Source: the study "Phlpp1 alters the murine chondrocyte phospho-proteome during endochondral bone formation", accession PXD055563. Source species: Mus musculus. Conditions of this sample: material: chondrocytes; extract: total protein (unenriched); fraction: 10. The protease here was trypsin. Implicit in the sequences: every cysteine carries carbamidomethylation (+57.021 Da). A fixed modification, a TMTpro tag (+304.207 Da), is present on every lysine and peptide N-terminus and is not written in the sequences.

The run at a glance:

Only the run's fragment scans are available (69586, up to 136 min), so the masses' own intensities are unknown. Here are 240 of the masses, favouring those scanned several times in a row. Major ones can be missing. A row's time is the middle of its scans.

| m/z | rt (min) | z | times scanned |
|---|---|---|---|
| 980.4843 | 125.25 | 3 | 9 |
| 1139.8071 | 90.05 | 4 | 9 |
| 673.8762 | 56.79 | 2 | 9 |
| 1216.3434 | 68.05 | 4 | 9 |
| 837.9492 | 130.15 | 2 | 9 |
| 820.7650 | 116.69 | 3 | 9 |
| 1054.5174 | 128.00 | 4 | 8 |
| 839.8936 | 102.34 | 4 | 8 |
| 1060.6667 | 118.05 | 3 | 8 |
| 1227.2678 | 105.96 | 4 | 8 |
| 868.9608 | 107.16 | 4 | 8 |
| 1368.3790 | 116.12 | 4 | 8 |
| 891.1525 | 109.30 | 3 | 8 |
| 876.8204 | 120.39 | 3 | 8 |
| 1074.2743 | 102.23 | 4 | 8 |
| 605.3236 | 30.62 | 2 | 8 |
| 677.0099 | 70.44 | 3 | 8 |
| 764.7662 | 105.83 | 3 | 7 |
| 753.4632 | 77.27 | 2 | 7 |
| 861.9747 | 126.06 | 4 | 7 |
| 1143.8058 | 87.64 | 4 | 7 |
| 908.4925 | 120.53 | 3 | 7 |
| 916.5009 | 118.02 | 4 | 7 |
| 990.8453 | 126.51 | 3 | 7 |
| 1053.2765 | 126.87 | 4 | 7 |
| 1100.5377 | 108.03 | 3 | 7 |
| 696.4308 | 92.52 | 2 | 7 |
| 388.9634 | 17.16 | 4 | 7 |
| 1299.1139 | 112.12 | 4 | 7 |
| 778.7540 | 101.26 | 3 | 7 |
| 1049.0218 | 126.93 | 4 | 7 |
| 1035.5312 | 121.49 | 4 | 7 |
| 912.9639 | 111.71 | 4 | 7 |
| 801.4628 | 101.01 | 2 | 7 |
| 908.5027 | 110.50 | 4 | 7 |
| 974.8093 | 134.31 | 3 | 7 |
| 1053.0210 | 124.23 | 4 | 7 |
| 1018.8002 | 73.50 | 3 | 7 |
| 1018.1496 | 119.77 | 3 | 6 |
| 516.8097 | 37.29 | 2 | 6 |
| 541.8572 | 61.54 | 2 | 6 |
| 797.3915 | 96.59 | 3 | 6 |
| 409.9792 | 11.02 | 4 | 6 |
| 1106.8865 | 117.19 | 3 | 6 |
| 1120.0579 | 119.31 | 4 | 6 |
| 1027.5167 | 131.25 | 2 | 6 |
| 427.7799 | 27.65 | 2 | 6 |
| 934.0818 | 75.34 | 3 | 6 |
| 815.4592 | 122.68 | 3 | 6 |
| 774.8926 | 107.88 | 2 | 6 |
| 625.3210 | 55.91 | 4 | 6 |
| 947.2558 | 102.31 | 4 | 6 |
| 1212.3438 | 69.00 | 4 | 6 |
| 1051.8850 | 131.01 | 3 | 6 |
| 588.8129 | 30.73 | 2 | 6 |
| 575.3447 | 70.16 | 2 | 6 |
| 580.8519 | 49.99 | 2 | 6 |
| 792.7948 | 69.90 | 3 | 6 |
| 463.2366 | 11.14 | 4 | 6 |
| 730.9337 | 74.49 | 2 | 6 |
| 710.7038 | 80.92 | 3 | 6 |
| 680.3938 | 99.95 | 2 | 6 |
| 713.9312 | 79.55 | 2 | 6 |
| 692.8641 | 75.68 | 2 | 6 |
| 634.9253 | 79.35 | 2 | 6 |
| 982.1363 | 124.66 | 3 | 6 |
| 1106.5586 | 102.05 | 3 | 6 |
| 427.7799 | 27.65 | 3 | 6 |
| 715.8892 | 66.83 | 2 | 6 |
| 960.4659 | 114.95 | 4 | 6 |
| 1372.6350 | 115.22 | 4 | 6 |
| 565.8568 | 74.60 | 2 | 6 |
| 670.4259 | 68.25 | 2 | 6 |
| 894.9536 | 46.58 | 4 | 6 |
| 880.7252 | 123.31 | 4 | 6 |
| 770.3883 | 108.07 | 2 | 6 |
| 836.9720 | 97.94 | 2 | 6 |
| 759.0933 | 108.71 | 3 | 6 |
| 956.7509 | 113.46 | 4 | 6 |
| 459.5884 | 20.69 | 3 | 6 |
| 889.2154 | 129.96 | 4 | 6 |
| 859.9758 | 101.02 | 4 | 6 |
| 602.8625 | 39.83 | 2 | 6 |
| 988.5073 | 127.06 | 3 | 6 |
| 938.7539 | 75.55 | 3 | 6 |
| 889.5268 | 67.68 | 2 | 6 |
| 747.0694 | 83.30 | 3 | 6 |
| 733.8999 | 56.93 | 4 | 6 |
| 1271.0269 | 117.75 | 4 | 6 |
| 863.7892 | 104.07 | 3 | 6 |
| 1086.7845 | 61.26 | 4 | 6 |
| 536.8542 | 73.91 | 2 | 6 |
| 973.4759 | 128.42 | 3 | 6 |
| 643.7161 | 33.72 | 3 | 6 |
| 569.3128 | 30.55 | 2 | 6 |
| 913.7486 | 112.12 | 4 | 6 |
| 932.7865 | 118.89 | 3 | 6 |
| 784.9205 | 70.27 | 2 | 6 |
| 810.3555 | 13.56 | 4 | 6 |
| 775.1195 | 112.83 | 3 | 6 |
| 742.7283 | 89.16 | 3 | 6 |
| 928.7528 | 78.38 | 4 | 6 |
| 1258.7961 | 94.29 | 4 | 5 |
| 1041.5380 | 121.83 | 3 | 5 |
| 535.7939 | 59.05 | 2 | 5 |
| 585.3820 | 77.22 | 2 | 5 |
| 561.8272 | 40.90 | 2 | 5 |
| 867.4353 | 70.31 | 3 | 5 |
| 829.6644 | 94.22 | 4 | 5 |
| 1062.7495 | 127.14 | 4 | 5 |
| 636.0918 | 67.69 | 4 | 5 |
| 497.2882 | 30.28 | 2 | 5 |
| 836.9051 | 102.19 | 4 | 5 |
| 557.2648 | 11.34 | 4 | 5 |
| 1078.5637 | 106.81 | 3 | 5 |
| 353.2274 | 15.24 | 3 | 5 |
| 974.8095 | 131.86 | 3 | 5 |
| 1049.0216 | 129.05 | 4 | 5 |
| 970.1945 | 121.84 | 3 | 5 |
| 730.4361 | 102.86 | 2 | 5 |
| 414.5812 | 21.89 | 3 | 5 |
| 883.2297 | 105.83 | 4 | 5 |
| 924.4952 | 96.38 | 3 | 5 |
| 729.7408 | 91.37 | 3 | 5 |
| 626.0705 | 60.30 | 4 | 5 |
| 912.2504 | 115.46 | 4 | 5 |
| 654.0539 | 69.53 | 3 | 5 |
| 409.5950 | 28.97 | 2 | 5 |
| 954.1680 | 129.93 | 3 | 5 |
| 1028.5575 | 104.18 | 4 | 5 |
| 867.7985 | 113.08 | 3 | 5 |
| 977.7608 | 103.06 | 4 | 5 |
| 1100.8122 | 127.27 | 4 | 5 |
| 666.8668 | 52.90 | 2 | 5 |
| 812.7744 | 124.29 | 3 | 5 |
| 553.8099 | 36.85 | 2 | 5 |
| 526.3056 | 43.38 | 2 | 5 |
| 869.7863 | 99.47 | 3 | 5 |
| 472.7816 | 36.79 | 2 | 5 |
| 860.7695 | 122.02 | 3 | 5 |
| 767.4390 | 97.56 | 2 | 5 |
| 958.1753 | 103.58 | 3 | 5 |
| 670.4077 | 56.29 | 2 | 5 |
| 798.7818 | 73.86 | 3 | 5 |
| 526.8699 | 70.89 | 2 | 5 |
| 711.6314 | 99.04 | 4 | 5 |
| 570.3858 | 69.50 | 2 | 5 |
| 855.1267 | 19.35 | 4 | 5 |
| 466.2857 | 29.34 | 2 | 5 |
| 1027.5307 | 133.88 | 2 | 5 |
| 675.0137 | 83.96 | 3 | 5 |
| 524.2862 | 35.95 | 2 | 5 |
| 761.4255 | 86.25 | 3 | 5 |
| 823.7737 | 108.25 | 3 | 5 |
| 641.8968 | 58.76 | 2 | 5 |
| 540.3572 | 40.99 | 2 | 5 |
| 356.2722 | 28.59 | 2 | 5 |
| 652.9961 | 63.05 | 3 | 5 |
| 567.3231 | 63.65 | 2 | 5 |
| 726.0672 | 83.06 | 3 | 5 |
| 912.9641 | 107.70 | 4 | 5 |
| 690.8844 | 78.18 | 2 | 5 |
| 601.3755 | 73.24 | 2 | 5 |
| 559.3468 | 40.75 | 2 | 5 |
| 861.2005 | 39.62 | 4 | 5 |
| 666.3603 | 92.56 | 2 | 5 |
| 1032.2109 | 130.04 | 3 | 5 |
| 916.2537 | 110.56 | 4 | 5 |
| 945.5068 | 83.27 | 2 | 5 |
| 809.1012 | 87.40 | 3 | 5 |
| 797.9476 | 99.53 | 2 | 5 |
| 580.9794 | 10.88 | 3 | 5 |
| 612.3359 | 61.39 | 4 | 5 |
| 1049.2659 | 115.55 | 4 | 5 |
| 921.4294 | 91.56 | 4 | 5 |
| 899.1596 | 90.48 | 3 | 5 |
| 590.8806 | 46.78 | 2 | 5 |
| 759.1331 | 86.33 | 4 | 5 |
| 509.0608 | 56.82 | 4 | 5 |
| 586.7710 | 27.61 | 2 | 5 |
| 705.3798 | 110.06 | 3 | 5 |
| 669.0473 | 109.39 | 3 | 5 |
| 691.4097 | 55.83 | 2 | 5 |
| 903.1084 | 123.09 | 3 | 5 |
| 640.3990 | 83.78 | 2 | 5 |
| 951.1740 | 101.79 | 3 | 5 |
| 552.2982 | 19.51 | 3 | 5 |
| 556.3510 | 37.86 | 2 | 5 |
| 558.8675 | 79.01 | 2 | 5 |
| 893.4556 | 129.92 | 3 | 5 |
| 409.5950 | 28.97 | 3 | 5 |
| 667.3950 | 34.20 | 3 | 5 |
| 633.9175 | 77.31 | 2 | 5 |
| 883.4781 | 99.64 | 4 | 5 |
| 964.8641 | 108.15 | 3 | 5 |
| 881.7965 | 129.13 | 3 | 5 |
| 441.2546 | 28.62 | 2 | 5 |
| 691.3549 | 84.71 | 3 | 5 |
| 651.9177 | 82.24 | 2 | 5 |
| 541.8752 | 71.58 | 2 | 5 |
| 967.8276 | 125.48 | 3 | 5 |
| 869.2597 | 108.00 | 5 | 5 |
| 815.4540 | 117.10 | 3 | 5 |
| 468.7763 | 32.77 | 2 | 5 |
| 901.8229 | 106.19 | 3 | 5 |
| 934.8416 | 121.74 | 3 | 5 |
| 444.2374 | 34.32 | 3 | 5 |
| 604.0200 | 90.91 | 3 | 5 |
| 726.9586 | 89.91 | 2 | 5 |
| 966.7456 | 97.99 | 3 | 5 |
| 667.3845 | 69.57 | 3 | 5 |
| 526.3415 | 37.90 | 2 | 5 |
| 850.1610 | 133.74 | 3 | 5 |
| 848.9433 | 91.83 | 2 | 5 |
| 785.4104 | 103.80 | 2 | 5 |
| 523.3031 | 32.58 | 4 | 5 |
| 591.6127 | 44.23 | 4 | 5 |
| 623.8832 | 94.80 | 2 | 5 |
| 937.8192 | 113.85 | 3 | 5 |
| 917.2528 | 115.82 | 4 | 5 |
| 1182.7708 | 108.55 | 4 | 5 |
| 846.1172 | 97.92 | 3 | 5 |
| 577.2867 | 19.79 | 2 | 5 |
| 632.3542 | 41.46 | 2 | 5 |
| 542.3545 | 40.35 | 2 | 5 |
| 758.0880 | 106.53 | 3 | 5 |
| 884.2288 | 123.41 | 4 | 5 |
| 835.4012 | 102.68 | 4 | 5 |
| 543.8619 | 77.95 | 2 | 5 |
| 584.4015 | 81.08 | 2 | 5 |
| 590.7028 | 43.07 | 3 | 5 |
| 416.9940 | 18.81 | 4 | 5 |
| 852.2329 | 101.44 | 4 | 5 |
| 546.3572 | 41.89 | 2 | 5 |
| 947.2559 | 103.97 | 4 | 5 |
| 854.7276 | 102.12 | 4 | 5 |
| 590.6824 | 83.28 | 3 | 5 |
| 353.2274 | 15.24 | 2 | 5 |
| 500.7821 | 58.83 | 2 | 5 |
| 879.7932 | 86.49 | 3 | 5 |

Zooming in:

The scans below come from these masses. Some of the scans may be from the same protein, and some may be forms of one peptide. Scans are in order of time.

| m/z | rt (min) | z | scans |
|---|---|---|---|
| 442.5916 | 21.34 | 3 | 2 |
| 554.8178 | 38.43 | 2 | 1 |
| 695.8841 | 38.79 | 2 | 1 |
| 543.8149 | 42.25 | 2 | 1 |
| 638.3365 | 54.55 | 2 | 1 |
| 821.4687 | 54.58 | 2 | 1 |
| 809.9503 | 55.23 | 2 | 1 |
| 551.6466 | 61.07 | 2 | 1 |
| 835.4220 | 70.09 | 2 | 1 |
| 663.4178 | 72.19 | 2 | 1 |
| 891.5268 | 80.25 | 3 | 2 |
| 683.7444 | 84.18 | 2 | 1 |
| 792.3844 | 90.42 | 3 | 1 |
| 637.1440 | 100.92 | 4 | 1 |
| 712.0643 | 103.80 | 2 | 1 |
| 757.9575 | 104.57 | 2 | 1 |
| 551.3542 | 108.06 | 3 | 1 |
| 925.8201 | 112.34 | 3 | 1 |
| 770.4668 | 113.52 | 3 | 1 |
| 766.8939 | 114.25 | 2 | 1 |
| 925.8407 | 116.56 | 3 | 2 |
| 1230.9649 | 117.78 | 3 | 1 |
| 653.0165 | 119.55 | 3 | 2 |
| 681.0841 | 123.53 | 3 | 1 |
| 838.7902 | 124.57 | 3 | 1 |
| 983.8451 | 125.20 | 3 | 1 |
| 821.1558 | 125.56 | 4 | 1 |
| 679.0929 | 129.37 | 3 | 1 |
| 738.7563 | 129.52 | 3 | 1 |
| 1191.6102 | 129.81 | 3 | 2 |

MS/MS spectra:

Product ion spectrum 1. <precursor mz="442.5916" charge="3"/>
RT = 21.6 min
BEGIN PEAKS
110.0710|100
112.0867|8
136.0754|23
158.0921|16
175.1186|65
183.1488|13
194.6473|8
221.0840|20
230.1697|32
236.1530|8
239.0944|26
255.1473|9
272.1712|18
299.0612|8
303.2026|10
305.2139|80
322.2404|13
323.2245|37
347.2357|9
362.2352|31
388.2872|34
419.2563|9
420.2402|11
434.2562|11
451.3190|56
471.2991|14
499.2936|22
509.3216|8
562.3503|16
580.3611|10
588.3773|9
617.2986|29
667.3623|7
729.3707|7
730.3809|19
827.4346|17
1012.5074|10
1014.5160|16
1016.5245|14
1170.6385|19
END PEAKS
Interpretation: unknown

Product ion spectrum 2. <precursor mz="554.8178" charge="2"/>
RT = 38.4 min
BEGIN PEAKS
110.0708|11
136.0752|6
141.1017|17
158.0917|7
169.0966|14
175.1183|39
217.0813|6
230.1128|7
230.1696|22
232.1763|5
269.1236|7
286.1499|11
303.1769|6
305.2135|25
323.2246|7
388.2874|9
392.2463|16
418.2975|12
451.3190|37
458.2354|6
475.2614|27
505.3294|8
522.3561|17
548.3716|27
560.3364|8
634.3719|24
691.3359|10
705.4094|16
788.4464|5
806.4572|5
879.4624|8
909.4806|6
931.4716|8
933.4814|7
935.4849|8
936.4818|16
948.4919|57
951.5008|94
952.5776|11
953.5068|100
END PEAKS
Interpretation: LSEATQR
How sure: 0.99
Source protein: Uveal autoantigen with coiled-coil domains and ankyrin repeats (Uaca, Q8CGB3)
Assigned peaks: 158.0917 is y1-NH3 | 175.1183 is y1 | 286.1499 is y2-NH3 | 303.1769 is y2 | 305.2135 is intact tag | 418.2975 is b1 | 458.2354 is y4-NH3 | 475.2614 is y4 | 505.3294 is b2 | 634.3719 is b3 | 691.3359 is y6 | 705.4094 is b4 | 788.4464 is b5-H2O | 806.4572 is b5

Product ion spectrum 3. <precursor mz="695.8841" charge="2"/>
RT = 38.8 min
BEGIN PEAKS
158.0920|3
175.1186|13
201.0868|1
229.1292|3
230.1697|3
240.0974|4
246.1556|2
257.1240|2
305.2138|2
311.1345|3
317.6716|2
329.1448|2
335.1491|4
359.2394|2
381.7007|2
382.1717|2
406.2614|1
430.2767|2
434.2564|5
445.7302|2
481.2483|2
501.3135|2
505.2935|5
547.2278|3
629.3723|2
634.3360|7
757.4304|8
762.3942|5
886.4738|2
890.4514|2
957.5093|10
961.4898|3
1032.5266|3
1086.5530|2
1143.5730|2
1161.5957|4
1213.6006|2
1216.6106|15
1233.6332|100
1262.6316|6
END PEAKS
Interpretation: EAEQQAALAR
How sure: 0.99
Source protein: Smoothelin (Smtn, Q921U8)
Assigned peaks: 158.0920 is y1-NH3 | 175.1186 is y1 | 229.1292 is y2-NH3 | 246.1556 is y2 | 305.2138 is intact tag | 311.1345 is int(AEQ-H2O) | 329.1448 is int(AEQ) | 359.2394 is y3 | 406.2614 is a1 | 430.2767 is y4 | 434.2564 is b1 | 501.3135 is y5 | 505.2935 is b2 | 629.3723 is y6 | 634.3360 is b3 | 757.4304 is y7 | 762.3942 is b4 | 886.4738 is y8 | 890.4514 is b5 | 957.5093 is y9 | 961.4898 is b6 | 1032.5266 is b7

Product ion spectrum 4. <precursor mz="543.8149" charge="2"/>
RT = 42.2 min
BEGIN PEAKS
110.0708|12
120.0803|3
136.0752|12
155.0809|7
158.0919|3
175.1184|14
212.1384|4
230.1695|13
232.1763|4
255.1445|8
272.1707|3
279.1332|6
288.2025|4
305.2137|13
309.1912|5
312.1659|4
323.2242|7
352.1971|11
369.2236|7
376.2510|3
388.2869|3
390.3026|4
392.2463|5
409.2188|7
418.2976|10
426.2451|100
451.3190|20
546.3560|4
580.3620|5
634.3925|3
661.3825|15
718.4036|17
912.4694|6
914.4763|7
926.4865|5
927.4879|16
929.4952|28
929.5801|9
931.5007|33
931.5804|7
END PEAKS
Interpretation: LQDGPPR
How sure: 0.99
Source protein: Smoothelin (Smtn, Q921U8)
Assigned peaks: 155.0809 is int(GP) | 158.0919 is y1-NH3 | 175.1184 is y1 | 255.1445 is y2-NH3 | 272.1707 is y2 | 305.2137 is intact tag | 352.1971 is y3-NH3 | 369.2236 is y3 | 390.3026 is a1 | 409.2188 is y4-NH3 | 418.2976 is b1 | 426.2451 is y4 | 546.3560 is b2 | 661.3825 is b3 | 718.4036 is b4

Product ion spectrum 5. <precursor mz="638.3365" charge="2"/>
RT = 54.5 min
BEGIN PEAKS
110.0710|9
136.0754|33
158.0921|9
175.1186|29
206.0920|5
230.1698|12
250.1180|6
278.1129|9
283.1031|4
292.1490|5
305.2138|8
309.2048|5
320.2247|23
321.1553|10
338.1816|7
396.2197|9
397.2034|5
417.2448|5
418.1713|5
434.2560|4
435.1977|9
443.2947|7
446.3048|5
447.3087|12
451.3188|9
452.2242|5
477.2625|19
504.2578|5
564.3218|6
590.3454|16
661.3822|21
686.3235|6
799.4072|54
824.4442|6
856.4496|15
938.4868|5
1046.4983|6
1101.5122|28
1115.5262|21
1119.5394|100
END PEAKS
Interpretation: GDLAYNYR
How sure: 0.99
Source protein: Protein disulfide-isomerase TMX3 (Tmx3, Q8BXZ1)
Assigned peaks: 136.0754 is imm Y | 158.0921 is y1-NH3 | 175.1186 is y1 | 250.1180 is int(YN-CO) | 278.1129 is int(YN) | 305.2138 is intact tag | 321.1553 is y2-NH3 | 338.1816 is y2 | 435.1977 is y3-NH3 | 452.2242 is y3 | 477.2625 is b2 | 590.3454 is b3 | 661.3822 is b4 | 686.3235 is y5 | 799.4072 is y6 | 824.4442 is b5 | 938.4868 is b6

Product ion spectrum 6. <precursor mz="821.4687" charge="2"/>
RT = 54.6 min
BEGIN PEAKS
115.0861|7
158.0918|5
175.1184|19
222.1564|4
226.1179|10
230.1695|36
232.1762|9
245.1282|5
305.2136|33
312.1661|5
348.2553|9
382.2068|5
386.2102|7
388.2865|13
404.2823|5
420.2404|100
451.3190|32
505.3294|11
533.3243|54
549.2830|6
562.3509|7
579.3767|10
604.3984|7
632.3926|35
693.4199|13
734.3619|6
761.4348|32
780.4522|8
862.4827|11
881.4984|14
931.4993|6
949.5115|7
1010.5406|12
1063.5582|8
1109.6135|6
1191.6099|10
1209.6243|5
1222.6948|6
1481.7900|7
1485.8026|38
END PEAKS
Interpretation: DIVETSNQK
How sure: 0.99
Source protein: Cap-specific mRNA (nucleoside-2'-O-)-methyltransferase 1 (Cmtr1, Q9DBC3)
Assigned peaks: 305.2136 is intact tag | 420.2404 is b1 | 451.3190 is y1 | 505.3294 is a2 | 533.3243 is b2 | 562.3509 is y2-NH3 | 579.3767 is y2 | 604.3984 is a3 | 632.3926 is b3 | 693.4199 is y3 | 761.4348 is b4 | 780.4522 is y4 | 862.4827 is b5 | 881.4984 is y5 | 931.4993 is b6-H2O | 949.5115 is b6 | 1010.5406 is y6 | 1063.5582 is b7 | 1109.6135 is y7 | 1191.6099 is b8 | 1222.6948 is y8

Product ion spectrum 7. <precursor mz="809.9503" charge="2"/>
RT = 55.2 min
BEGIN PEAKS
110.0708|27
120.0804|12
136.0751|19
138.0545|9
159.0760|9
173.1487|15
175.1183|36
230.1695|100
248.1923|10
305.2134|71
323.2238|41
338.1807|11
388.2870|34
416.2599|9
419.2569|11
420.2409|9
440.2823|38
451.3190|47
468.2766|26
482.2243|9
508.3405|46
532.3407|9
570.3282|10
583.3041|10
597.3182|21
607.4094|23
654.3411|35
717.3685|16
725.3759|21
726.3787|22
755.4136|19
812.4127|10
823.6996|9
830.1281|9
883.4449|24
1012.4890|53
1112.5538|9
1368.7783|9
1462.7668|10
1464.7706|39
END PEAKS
Interpretation: YEGASAEVGK
How sure: 0.99
Source protein: Uveal autoantigen with coiled-coil domains and ankyrin repeats (Uaca, Q8CGB3)
Assigned peaks: 136.0751 is imm Y | 305.2134 is intact tag | 440.2823 is a1 | 451.3190 is y1 | 468.2766 is b1 | 508.3405 is y2 | 597.3182 is b2 | 607.4094 is y3 | 654.3411 is b3 | 725.3759 is b4 | 812.4127 is b5 | 883.4449 is b6 | 1012.4890 is b7

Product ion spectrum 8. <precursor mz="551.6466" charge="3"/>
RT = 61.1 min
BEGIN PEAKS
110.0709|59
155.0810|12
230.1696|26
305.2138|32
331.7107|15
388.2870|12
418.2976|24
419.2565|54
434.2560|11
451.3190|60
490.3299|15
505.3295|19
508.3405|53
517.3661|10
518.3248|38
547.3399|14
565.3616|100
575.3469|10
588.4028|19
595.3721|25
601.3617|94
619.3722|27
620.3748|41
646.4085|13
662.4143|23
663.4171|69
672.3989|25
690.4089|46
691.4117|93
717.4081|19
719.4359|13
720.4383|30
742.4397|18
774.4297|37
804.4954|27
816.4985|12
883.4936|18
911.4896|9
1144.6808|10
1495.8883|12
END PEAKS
Interpretation: LSPDGHFGSK
How sure: 0.95
Source protein: Nuclear protein localization protein 4 homolog (Nploc4, P60670)
Assigned peaks: 110.0709 is imm H | 305.2138 is intact tag | 418.2976 is b1 | 451.3190 is y1 | 505.3295 is b2 | 595.3721 is y3 | 717.4081 is b4 | 742.4397 is y4 | 774.4297 is b5 | 883.4936 is a6 | 911.4896 is b6
Likely co-fragmented peptide: NVTAIQGPGGK, 3+, precursor 550.67. Ions: 508.3405 is y2 | 518.3248 is b2 | 565.3616 is y3 | 619.3722 is b3 | 662.4143 is y4 | 690.4089 is b4 | 719.4359 is y5

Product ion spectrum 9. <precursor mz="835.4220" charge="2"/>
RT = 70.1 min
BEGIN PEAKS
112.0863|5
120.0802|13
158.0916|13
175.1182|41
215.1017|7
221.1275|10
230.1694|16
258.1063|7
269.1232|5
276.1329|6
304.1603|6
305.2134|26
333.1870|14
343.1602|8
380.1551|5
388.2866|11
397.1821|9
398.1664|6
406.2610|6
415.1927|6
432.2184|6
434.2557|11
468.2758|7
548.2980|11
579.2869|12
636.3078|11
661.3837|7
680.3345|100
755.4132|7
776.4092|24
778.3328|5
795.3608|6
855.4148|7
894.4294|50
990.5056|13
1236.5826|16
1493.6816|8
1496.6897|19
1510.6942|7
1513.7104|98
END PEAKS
Interpretation: EGGIDVDTFQER
How sure: 0.99
Source protein: General transcription factor IIE subunit 1 (Gtf2e1, Q9D0D5)
Assigned peaks: 112.0863 is imm R-NH3 | 120.0802 is imm F | 158.0916 is y1-NH3 | 175.1182 is y1 | 215.1017 is int(DV) | 258.1063 is int(QE) | 276.1329 is int(FQ) | 304.1603 is y2 | 305.2134 is intact tag | 343.1602 is int(GGID) | 406.2610 is a1 | 415.1927 is y3-NH3 | 432.2184 is y3 | 434.2557 is b1 | 548.2980 is b3 | 579.2869 is y4 | 661.3837 is b4 | 680.3345 is y5 | 776.4092 is b5 | 778.3328 is y6-NH3 | 795.3608 is y6 | 894.4294 is y7 | 990.5056 is b7 | 1236.5826 is y11

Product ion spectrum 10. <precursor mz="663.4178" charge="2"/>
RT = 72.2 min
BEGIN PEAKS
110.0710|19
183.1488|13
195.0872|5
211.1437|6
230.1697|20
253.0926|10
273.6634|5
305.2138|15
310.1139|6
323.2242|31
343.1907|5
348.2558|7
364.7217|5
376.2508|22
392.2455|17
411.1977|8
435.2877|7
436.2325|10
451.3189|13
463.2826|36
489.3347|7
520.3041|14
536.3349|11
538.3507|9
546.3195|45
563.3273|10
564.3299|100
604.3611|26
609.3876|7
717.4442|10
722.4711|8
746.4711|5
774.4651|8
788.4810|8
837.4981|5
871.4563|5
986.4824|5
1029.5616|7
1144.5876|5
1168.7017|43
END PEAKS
Interpretation: AIDLASK
How sure: 0.99
Source protein: Vacuolar protein sorting-associated protein 4B (Vps4b, P46467)
Assigned peaks: 305.2138 is intact tag | 348.2558 is a1 | 376.2508 is b1 | 451.3189 is y1 | 489.3347 is b2 | 538.3507 is y2 | 604.3611 is b3 | 609.3876 is y3 | 717.4442 is b4 | 722.4711 is y4 | 788.4810 is b5 | 837.4981 is y5

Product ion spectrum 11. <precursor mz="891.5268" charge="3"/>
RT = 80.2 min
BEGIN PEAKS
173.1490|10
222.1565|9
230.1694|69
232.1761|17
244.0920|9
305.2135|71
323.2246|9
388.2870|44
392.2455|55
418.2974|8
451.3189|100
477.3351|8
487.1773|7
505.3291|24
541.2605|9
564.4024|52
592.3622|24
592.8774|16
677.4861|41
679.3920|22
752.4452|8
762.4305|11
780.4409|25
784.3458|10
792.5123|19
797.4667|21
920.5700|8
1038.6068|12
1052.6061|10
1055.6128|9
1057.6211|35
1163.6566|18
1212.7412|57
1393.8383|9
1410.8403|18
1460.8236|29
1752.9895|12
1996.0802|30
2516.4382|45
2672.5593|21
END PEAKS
Interpretation: SLSSTKPTVNEQDLLK
How sure: 0.99
Source protein: Vacuolar protein sorting-associated protein 4B (Vps4b, P46467)
Assigned peaks: 244.0920 is int(NE) | 305.2135 is intact tag | 392.2455 is b1 | 451.3189 is y1 | 477.3351 is a2 | 487.1773 is int(NEQD) | 505.3291 is b2 | 541.2605 is int(PTVNE) | 564.4024 is y2 | 592.3622 is b3 | 677.4861 is y3 | 679.3920 is b4 | 752.4452 is a5 | 762.4305 is b5-H2O | 780.4409 is b5 | 792.5123 is y4 | 920.5700 is y5 | 1163.6566 is y7 | 1212.7412 is b6 | 1410.8403 is b8 | 1460.8236 is y10 | 1752.9895 is b11 | 1996.0802 is b13 | 2672.5593 is prec

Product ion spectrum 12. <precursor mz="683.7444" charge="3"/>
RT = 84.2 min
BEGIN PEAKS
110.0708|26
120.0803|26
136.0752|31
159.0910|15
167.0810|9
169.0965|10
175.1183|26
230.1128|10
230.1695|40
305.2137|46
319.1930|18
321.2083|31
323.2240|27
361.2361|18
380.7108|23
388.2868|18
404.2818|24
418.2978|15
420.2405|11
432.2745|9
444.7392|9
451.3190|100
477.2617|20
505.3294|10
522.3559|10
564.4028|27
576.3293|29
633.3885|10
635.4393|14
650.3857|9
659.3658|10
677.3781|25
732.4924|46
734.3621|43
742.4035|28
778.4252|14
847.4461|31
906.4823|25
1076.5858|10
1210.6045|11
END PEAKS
Interpretation: GDVTTQVALQPALK
How sure: 0.98
Source protein: Superoxide dismutase [Mn], mitochondrial (Sod2, P09671)
Assigned peaks: 305.2137 is intact tag | 451.3190 is y1 | 477.2617 is b2 | 564.4028 is y2 | 576.3293 is b3 | 635.4393 is y3 | 659.3658 is b4-H2O | 677.3781 is b4 | 732.4924 is y4 | 778.4252 is b5 | 906.4823 is b6 | 1076.5858 is b8

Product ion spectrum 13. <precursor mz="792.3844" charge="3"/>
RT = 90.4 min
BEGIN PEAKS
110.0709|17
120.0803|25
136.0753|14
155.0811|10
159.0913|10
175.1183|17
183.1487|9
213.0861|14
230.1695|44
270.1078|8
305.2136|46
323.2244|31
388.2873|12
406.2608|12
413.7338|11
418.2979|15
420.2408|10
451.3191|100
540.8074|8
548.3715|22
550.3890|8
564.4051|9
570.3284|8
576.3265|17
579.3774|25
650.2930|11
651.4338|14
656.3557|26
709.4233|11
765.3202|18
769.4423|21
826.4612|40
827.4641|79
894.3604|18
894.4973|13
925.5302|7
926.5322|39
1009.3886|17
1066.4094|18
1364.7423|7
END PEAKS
Interpretation: DDDDEDGPDADFLTVK
How sure: 0.99
Source protein: Probable ATP-dependent RNA helicase DDX10 (Ddx10, Q80Y44)
Assigned peaks: 120.0803 is imm F | 270.1078 is int(DGP) | 305.2136 is intact tag | 420.2408 is b1 | 451.3191 is y1 | 550.3890 is y2 | 650.2930 is b3 | 651.4338 is y3 | 765.3202 is b4 | 894.3604 is b5 | 1009.3886 is b6 | 1066.4094 is b7

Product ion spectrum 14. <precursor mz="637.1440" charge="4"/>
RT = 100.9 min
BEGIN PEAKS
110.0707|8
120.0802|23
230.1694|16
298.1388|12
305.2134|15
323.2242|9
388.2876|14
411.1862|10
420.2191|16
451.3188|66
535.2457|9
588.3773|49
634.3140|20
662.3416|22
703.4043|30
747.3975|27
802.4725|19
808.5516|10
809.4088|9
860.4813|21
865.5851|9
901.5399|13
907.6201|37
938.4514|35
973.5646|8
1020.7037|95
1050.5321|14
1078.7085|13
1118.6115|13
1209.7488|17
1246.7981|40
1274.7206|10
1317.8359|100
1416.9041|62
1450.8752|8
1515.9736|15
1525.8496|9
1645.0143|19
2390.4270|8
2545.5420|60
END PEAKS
Interpretation: KAVIPEAVVEVVDHK
How sure: 0.99
Source protein: Protein arginine N-methyltransferase 3 (Prmt3, Q922H1)
Assigned peaks: 110.0707 is imm H | 298.1388 is int(PEA) | 305.2134 is intact tag | 451.3188 is y1 | 588.3773 is y2 | 703.4043 is y3 | 802.4725 is y4 | 808.5516 is b2 | 901.5399 is y5 | 907.6201 is b3 | 1020.7037 is b4 | 1246.7981 is b6 | 1317.8359 is b7 | 1416.9041 is b8 | 1515.9736 is b9 | 1525.8496 is y11 | 1645.0143 is b10 | 2545.5420 is prec

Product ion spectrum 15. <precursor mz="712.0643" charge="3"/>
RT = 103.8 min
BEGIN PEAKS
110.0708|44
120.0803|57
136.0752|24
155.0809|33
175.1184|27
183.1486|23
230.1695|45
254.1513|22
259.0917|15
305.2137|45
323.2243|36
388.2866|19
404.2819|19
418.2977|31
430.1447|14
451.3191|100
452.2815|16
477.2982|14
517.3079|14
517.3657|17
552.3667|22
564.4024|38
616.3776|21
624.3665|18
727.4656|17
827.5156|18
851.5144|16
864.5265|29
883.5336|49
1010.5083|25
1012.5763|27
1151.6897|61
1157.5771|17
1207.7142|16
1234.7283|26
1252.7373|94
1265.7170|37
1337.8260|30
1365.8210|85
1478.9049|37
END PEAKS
Interpretation: TAFQEEFIHYLK
How sure: 0.99
Source protein: Non-SMC condensin I complex, subunit G (Ncapg, E9PWG6)
Assigned peaks: 110.0708 is imm H | 120.0803 is imm F | 136.0752 is imm Y | 305.2137 is intact tag | 451.3191 is y1 | 477.2982 is b2 | 564.4024 is y2 | 624.3665 is b3 | 727.4656 is y3 | 864.5265 is y4 | 1010.5083 is b6 | 1157.5771 is b7

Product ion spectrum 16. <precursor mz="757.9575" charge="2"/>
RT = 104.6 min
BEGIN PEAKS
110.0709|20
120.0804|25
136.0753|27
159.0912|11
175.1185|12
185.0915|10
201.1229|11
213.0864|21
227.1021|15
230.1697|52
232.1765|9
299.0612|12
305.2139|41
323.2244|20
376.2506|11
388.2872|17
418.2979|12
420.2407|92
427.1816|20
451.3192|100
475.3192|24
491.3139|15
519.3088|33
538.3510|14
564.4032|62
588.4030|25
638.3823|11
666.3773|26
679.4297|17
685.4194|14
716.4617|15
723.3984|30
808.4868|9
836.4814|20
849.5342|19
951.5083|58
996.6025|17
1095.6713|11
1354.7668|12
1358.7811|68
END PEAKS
Interpretation: DVFGLDLK
How sure: 0.99
Source protein: Probable ATP-dependent RNA helicase DDX10 (Ddx10, Q80Y44)
Assigned peaks: 120.0804 is imm F | 305.2139 is intact tag | 420.2407 is b1 | 451.3192 is y1 | 491.3139 is a2 | 519.3088 is b2 | 564.4032 is y2 | 638.3823 is a3 | 666.3773 is b3 | 679.4297 is y3 | 723.3984 is b4 | 808.4868 is a5 | 836.4814 is b5 | 849.5342 is y5 | 951.5083 is b6 | 996.6025 is y6 | 1095.6713 is y7

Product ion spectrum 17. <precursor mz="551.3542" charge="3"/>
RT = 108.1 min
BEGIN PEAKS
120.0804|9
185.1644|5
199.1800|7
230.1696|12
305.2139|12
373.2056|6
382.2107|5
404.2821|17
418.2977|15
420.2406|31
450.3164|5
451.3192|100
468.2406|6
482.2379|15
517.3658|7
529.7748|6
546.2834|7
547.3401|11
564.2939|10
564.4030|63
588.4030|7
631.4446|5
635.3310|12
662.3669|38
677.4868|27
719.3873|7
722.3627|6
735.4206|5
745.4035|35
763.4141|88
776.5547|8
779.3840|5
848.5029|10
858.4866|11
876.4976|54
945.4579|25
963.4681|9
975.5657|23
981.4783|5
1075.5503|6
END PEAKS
Interpretation: LEDTIVLIK
How sure: 0.99
Source protein: Protein arginine N-methyltransferase 3 (Prmt3, Q922H1)
Assigned peaks: 305.2139 is intact tag | 418.2977 is b1 | 451.3192 is y1 | 547.3401 is b2 | 564.4030 is y2 | 662.3669 is b3 | 677.4868 is y3 | 735.4206 is a4 | 745.4035 is b4-H2O | 763.4141 is b4 | 776.5547 is y4 | 848.5029 is a5 | 858.4866 is b5-H2O | 876.4976 is b5 | 975.5657 is b6

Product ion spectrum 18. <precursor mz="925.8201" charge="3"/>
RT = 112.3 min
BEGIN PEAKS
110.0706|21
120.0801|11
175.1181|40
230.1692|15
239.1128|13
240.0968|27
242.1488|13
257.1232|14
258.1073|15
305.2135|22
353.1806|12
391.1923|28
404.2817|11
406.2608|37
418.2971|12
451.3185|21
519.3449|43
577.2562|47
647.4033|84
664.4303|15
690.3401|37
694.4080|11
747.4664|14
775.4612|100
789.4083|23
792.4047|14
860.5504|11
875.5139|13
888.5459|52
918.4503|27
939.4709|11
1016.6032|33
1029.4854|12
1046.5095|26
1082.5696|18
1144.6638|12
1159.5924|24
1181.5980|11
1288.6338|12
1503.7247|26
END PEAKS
Interpretation: TLQQLQQQSQELQEVLGETDR
How sure: 0.99
Source protein: V-type proton ATPase subunit a (Tcirg1, Q91W06)
Assigned peaks: 175.1181 is y1 | 240.0968 is int(QE-H2O) | 242.1488 is int(LQ) | 257.1232 is int(QQ) | 258.1073 is int(QE) | 305.2135 is intact tag | 391.1923 is y3 | 406.2608 is b1 | 519.3449 is b2 | 577.2562 is y5 | 647.4033 is b3 | 690.3401 is y6 | 747.4664 is a4 | 775.4612 is b4 | 789.4083 is y7 | 860.5504 is a5 | 888.5459 is b5 | 918.4503 is y8 | 1016.6032 is b6 | 1029.4854 is y9-NH3 | 1046.5095 is y9 | 1144.6638 is b7 | 1159.5924 is y10 | 1288.6338 is y11 | 1503.7247 is y13

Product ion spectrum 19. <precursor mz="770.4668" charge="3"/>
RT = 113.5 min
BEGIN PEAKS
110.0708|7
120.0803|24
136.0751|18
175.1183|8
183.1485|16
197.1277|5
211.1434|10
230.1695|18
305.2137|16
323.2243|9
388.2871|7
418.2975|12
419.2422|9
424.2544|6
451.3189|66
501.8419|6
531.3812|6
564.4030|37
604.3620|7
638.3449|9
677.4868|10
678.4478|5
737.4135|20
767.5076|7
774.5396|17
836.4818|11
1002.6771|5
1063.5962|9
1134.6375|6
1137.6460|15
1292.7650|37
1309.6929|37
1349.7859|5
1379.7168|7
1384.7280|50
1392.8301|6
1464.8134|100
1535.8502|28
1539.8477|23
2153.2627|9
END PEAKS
Interpretation: IRPIFVFDGDAPLLK
How sure: 0.99
Source protein: DNA excision repair protein ERCC-5 (Ercc5, P35689)
Assigned peaks: 120.0803 is imm F | 183.1485 is int(PI-CO) | 211.1434 is int(PI) | 305.2137 is intact tag | 418.2975 is b1 | 451.3189 is y1 | 564.4030 is y2 | 677.4868 is y3 | 767.5076 is b4-NH3 | 774.5396 is y4 | 1292.7650 is b8 | 1349.7859 is b9 | 1464.8134 is b10 | 1535.8502 is b11

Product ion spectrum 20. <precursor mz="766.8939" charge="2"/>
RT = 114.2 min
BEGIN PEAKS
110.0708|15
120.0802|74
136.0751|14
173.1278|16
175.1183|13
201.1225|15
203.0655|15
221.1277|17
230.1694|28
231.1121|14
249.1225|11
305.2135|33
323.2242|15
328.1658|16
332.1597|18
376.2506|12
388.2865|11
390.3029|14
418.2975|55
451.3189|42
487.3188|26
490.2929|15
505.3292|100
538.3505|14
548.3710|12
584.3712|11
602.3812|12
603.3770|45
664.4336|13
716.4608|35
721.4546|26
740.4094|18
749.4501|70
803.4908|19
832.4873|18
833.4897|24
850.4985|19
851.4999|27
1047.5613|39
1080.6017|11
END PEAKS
Interpretation: LSPFTFTVDSD
How sure: 0.98
Source protein: V-type proton ATPase subunit a (Tcirg1, Q91W06)
Assigned peaks: 120.0802 is imm F | 173.1278 is int(TV-CO) | 201.1225 is int(TV) | 203.0655 is y2-H2O | 221.1277 is int(FT-CO) | 231.1121 is int(FT-H2O) | 249.1225 is int(FT) | 305.2135 is intact tag | 332.1597 is int(SPF) | 390.3029 is a1 | 418.2975 is b1 | 487.3188 is b2-H2O | 505.3292 is b2 | 584.3712 is b3-H2O | 602.3812 is b3 | 721.4546 is a4 | 749.4501 is b4 | 832.4873 is b5-H2O | 850.4985 is b5 | 1080.6017 is b7-H2O
Likely co-fragmented peptide: ANLISEDIESAISDSK, 3+, precursor 767.42. Ions: 451.3189 is y1 | 490.2929 is b2 | 538.3505 is y2 | 603.3770 is b3 | 716.4608 is b4 | 740.4094 is y4 | 803.4908 is b5 | 1047.5613 is b7

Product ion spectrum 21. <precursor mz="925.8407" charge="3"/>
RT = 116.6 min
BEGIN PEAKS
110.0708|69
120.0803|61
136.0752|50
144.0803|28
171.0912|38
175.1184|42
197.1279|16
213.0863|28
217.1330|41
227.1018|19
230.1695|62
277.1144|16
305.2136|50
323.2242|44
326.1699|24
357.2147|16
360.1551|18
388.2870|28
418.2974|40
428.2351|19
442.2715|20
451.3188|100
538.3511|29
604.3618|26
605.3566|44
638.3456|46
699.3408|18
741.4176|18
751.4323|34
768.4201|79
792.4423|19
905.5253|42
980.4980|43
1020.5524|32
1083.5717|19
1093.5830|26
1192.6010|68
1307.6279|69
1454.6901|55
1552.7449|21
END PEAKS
Interpretation: GGSVYPDICTISLVAVSDVSK
How sure: 0.90
Source protein: Protein arginine N-methyltransferase 3 (Prmt3, Q922H1)
Assigned peaks: 136.0752 is imm Y | 305.2136 is intact tag | 326.1699 is int(PDI) | 357.2147 is int(VAVS) | 451.3188 is y1 | 538.3511 is y2 | 605.3566 is b4 | 768.4201 is b5 | 980.4980 is b7 | 1093.5830 is b8

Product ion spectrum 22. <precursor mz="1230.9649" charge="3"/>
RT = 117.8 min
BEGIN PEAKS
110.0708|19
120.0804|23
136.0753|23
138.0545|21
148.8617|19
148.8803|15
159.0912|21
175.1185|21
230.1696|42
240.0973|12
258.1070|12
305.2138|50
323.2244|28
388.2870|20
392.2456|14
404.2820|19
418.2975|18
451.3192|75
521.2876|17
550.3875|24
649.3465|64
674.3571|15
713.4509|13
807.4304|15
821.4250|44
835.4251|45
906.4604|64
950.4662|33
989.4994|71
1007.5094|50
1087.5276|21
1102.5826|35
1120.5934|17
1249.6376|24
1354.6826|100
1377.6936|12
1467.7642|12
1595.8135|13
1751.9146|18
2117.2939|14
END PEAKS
Interpretation: SEQWATIEQLCSTVGVQLPGLHEFGAVGGSAR at M+2
How sure: 0.99
Source protein: Nuclear protein localization protein 4 homolog (Nploc4, P60670)
Assigned peaks: 110.0708 is imm H | 120.0804 is imm F | 159.0912 is imm W | 175.1185 is y1 | 240.0973 is int(EQ-H2O) | 258.1070 is int(EQ) | 305.2138 is intact tag | 392.2456 is b1 | 521.2876 is b2 | 649.3465 is b3 | 674.3571 is y8 | 807.4304 is a4 | 821.4250 is y9 | 835.4251 is b4 | 906.4604 is b5 | 950.4662 is y10 | 989.4994 is b6-H2O | 1007.5094 is b6 | 1087.5276 is y11 | 1102.5826 is b7-H2O | 1120.5934 is b7 | 1249.6376 is b8 | 1354.6826 is y14 | 1377.6936 is b9 | 1467.7642 is y15 | 1595.8135 is y16 | 1751.9146 is y18

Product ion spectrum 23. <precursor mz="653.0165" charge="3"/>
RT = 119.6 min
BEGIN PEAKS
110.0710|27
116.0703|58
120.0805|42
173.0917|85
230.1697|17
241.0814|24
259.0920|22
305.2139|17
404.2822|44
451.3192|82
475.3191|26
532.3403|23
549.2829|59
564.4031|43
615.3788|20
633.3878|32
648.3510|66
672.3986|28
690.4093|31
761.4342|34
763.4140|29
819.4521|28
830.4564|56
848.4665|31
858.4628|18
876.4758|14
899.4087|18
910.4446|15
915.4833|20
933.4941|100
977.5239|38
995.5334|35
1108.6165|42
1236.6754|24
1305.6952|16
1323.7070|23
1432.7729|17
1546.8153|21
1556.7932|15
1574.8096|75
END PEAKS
Interpretation: EDVLSFIQSHNPLGP
How sure: 0.99
Source protein: Cap-specific mRNA (nucleoside-2'-O-)-methyltransferase 1 (Cmtr1, Q9DBC3)
Assigned peaks: 110.0710 is imm H | 116.0703 is y1 | 120.0805 is imm F | 173.0917 is y2 | 305.2139 is intact tag | 549.2829 is b2 | 648.3510 is b3 | 761.4342 is b4 | 830.4564 is b5-H2O | 848.4665 is b5 | 977.5239 is b6-H2O | 995.5334 is b6 | 1108.6165 is b7 | 1236.6754 is b8 | 1305.6952 is b9-H2O | 1323.7070 is b9 | 1546.8153 is a11 | 1556.7932 is b11-H2O | 1574.8096 is b11

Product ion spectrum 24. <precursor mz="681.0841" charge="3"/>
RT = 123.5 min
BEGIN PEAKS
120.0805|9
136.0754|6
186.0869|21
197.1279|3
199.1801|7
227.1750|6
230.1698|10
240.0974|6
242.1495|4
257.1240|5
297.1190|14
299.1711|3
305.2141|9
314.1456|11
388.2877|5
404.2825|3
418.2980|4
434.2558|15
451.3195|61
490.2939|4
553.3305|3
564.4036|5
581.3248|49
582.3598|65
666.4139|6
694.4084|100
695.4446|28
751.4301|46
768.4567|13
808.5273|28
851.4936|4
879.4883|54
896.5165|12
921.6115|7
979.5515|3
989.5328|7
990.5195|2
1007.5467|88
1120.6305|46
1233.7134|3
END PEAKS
Interpretation: EFIGQQLILIMK
How sure: 0.99
Source protein: Non-SMC condensin I complex, subunit G (Ncapg, E9PWG6)
Assigned peaks: 120.0805 is imm F | 186.0869 is int(GQ) | 199.1801 is int(LI-CO) | 227.1750 is int(LI) | 242.1495 is int(QL) | 257.1240 is int(QQ) | 299.1711 is int(IGQ) | 305.2141 is intact tag | 314.1456 is int(GQQ) | 434.2558 is b1 | 451.3195 is y1 | 553.3305 is a2 | 581.3248 is b2 | 582.3598 is y2 | 666.4139 is a3 | 694.4084 is b3 | 695.4446 is y3 | 751.4301 is b4 | 808.5273 is y4 | 851.4936 is a5 | 879.4883 is b5 | 921.6115 is y5 | 979.5515 is a6 | 989.5328 is b6-H2O | 990.5195 is b6-NH3 | 1007.5467 is b6 | 1120.6305 is b7 | 1233.7134 is b8

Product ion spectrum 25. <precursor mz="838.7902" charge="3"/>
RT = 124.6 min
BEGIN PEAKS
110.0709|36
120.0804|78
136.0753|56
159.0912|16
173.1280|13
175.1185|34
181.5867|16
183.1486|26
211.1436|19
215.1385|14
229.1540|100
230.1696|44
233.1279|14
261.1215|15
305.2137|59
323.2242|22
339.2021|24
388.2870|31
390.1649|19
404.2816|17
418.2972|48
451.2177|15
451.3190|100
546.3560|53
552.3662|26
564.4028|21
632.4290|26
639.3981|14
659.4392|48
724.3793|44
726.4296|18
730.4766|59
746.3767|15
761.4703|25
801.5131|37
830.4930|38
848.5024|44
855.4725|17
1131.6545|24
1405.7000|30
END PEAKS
Interpretation: LQIAACSNQDPLQGTTGLIPL
How sure: 0.90
Source protein: Superoxide dismutase [Mn], mitochondrial (Sod2, P09671)
Assigned peaks: 211.1436 is y2-H2O | 229.1540 is y2 | 305.2137 is intact tag | 339.2021 is int(PLQ) | 418.2972 is b1 | 546.3560 is b2 | 659.4392 is b3 | 730.4766 is b4 | 801.5131 is b5 | 1405.7000 is b10

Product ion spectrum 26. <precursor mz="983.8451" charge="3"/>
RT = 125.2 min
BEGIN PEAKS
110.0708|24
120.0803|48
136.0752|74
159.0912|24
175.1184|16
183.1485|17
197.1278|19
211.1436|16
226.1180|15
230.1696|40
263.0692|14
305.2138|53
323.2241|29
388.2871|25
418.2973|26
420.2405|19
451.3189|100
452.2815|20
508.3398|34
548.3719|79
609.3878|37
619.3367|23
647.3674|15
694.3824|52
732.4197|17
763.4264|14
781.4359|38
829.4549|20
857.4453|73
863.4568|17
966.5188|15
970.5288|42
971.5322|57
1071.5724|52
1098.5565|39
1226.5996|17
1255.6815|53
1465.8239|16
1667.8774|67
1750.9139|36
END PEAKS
Interpretation: FQNYLTM(ox)DGFLLYELGDTGK
How sure: 0.90
Source protein: Protein disulfide-isomerase TMX3 (Tmx3, Q8BXZ1)
Assigned peaks: 120.0803 is imm F | 136.0752 is imm Y | 263.0692 is int(M(ox)D) | 305.2138 is intact tag | 451.3189 is y1 | 452.2815 is b1 | 508.3398 is y2 | 609.3878 is y3 | 694.3824 is b3 | 763.4264 is y5-H2O | 781.4359 is y5 | 829.4549 is a4 | 857.4453 is b4 | 970.5288 is b5 | 1071.5724 is b6

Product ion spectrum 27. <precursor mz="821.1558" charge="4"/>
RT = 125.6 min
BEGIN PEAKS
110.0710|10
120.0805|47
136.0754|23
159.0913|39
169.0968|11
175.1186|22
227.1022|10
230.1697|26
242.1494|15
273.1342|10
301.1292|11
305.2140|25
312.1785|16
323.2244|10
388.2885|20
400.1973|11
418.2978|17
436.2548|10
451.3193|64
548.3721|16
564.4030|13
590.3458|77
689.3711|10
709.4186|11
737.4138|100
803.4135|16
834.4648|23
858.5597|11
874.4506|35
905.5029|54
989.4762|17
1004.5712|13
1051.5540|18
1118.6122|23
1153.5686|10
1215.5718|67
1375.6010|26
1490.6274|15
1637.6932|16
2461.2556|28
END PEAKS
Interpretation: GLDFPAVNWVLQFDCPEDANTYIHR
How sure: 0.95
Source protein: Probable ATP-dependent RNA helicase DDX10 (Ddx10, Q80Y44)
Assigned peaks: 110.0710 is imm H | 120.0805 is imm F | 136.0754 is imm Y | 159.0913 is imm W | 169.0968 is int(PA) | 175.1186 is y1 | 227.1022 is int(PE) | 242.1494 is int(LQ) | 273.1342 is int(NW-CO) | 301.1292 is int(NW) | 305.2140 is intact tag | 312.1785 is y2 | 400.1973 is int(VNW) | 590.3458 is b3 | 689.3711 is y5 | 709.4186 is a4 | 737.4138 is b4 | 803.4135 is y6 | 834.4648 is b5 | 874.4506 is y7 | 905.5029 is b6 | 989.4762 is y8 | 1004.5712 is b7 | 1118.6122 is b8 | 1215.5718 is y10 | 1375.6010 is y11 | 1490.6274 is y12 | 1637.6932 is y13

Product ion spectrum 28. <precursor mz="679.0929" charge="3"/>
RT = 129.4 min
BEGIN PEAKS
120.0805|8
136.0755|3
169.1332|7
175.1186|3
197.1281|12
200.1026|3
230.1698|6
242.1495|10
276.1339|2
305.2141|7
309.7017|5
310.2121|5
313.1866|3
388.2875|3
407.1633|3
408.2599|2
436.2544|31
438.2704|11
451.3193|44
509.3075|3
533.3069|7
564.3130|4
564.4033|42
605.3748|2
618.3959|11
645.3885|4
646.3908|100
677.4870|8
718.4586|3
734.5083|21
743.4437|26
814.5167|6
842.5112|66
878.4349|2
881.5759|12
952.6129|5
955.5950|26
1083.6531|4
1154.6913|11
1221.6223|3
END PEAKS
Interpretation: MPIPVIQAFGILK
How sure: 0.99
Source protein: Fumarate hydratase, mitochondrial (Fh, P97807)
Assigned peaks: 120.0805 is imm F | 169.1332 is int(PV-CO) | 197.1281 is int(PV) | 200.1026 is int(QA) | 242.1495 is int(IQ) | 276.1339 is int(AFG) | 305.2141 is intact tag | 310.2121 is int(IPV) | 313.1866 is int(IQA) | 408.2599 is a1 | 436.2544 is b1 | 438.2704 is int(PVIQ) | 451.3193 is y1 | 509.3075 is int(PVIQA) | 533.3069 is b2 | 564.4033 is y2 | 618.3959 is a3 | 646.3908 is b3 | 677.4870 is y3 | 734.5083 is y4 | 743.4437 is b4 | 814.5167 is a5 | 842.5112 is b5 | 881.5759 is y5 | 952.6129 is y6 | 955.5950 is b6 | 1083.6531 is b7 | 1154.6913 is b8

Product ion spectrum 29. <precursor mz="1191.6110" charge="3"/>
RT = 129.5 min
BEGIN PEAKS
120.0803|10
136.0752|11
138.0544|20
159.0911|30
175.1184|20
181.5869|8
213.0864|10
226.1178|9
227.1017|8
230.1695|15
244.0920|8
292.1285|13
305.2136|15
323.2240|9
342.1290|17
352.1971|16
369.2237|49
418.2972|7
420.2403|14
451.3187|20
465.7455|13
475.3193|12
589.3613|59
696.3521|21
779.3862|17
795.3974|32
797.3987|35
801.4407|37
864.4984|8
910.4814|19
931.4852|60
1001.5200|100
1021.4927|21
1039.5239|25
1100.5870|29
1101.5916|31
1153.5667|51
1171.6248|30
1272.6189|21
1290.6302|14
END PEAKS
Interpretation: unknown

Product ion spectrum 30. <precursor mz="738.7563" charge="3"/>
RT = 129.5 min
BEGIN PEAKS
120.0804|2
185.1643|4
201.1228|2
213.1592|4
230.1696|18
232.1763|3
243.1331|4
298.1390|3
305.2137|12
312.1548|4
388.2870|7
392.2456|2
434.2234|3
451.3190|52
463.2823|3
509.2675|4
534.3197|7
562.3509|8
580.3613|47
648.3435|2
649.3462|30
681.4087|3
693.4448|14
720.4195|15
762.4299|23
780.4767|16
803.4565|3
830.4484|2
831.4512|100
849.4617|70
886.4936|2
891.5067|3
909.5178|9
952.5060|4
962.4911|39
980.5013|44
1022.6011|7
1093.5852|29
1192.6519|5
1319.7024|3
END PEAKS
Interpretation: SAADLSMLVLESLEK
How sure: 0.99
Source protein: Golgi to ER traffic protein 4 homolog (Get4, Q9D1H7)
Assigned peaks: 185.1643 is int(LV-CO) | 201.1228 is int(LS) | 213.1592 is int(LV) | 243.1331 is int(LE) | 305.2137 is intact tag | 392.2456 is b1 | 451.3190 is y1 | 463.2823 is b2 | 534.3197 is b3 | 562.3509 is y2-H2O | 580.3613 is y2 | 649.3462 is b4 | 693.4448 is y3 | 762.4299 is b5 | 780.4767 is y4 | 831.4512 is b6-H2O | 849.4617 is b6 | 891.5067 is y5-H2O | 909.5178 is y5 | 952.5060 is a7 | 962.4911 is b7-H2O | 980.5013 is b7 | 1022.6011 is y6 | 1093.5852 is b8 | 1192.6519 is b9

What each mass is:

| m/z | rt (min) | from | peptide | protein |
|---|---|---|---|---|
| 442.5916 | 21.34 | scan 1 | unassigned | - |
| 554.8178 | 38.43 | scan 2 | LSEATQR | Uaca |
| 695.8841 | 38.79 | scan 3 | EAEQQAALAR | Smtn |
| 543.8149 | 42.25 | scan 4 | LQDGPPR | Smtn |
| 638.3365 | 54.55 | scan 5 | GDLAYNYR | Tmx3 |
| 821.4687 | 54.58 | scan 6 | DIVETSNQK | Cmtr1 |
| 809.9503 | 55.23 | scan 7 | YEGASAEVGK | Uaca |
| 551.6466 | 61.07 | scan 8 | LSPDGHFGSK | Nploc4 |
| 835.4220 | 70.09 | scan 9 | EGGIDVDTFQER | Gtf2e1 |
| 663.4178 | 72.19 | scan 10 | AIDLASK | Vps4b |
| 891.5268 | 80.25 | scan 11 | SLSSTKPTVNEQDLLK | Vps4b |
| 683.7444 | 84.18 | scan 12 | GDVTTQVALQPALK | Sod2 |
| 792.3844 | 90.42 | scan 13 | DDDDEDGPDADFLTVK | Ddx10 |
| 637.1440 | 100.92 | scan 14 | KAVIPEAVVEVVDHK | Prmt3 |
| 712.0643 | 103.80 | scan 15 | TAFQEEFIHYLK | Ncapg |
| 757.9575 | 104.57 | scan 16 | DVFGLDLK | Ddx10 |
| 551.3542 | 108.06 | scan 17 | LEDTIVLIK | Prmt3 |
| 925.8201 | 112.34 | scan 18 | TLQQLQQQSQELQEVLGETDR | Tcirg1 |
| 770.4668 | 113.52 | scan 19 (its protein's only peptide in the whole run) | IRPIFVFDGDAPLLK | Ercc5 (rests on one peptide) |
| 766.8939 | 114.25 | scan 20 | LSPFTFTVDSD | Tcirg1 |
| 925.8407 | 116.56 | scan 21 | GGSVYPDICTISLVAVSDVSK | Prmt3 |
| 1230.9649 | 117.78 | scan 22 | SEQWATIEQLCSTVGVQLPGLHEFGAVGGSAR at M+2 | Nploc4 |
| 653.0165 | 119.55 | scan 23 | EDVLSFIQSHNPLGP | Cmtr1 |
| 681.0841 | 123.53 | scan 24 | EFIGQQLILIMK | Ncapg |
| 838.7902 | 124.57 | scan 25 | LQIAACSNQDPLQGTTGLIPL | Sod2 |
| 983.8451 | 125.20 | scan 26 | FQNYLTM(ox)DGFLLYELGDTGK | Tmx3 |
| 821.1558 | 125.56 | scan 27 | GLDFPAVNWVLQFDCPEDANTYIHR | Ddx10 |
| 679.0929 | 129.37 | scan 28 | MPIPVIQAFGILK | Fh |
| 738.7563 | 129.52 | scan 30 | SAADLSMLVLESLEK | Get4 |
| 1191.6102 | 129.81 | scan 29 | unassigned | - |

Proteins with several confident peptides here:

- Scans 2 and 7: 2 peptides of Uveal autoantigen with coiled-coil domains and ankyrin repeats (Uaca, Q8CGB3). These scans cover residues 558-567 and 770-776 of its 1411 residues.
- Scans 3 and 4: 2 peptides of Smoothelin (Smtn, Q921U8). These scans cover residues 72-81 and 346-352 of its 923 residues.
- Scans 5 and 26: 2 peptides of Protein disulfide-isomerase TMX3 (Tmx3, Q8BXZ1). These scans cover residues 110-117 and 231-250 of its 456 residues.
- Scans 6 and 23: 2 peptides of Cap-specific mRNA (nucleoside-2'-O-)-methyltransferase 1 (Cmtr1, Q9DBC3). These scans cover residues 114-122 and 823-837 of its 837 residues.
- Scans 8 and 22: 2 peptides of Nuclear protein localization protein 4 homolog (Nploc4, P60670). These scans cover residues 357-366 and 546-577 of its 608 residues.
- Scans 10 and 11: 2 peptides of Vacuolar protein sorting-associated protein 4B (Vps4b, P46467). These scans cover residues 11-17 and 417-432 of its 444 residues.
- Scans 12 and 25: 2 peptides of Superoxide dismutase [Mn], mitochondrial (Sod2, P09671). These scans cover residues 76-89 and 159-179 of its 222 residues.
- Scans 13, 16 and 27: 3 peptides of Probable ATP-dependent RNA helicase DDX10 (Ddx10, Q80Y44). These scans cover residues 378-402, 627-642 and 645-652 of its 875 residues.
- Scans 14, 17 and 21: 3 peptides of Protein arginine N-methyltransferase 3 (Prmt3, Q922H1). These scans cover residues 299-307, 352-372 and 393-407 of its 528 residues.
- Scans 15 and 24: 2 peptides of Non-SMC condensin I complex, subunit G (Ncapg, E9PWG6). These scans cover residues 42-53 and 399-410 of its 1004 residues.
- Scans 18 and 20: 2 peptides of V-type proton ATPase subunit a (Tcirg1, Q91W06). These scans cover residues 257-277 and 824-834 of its 834 residues.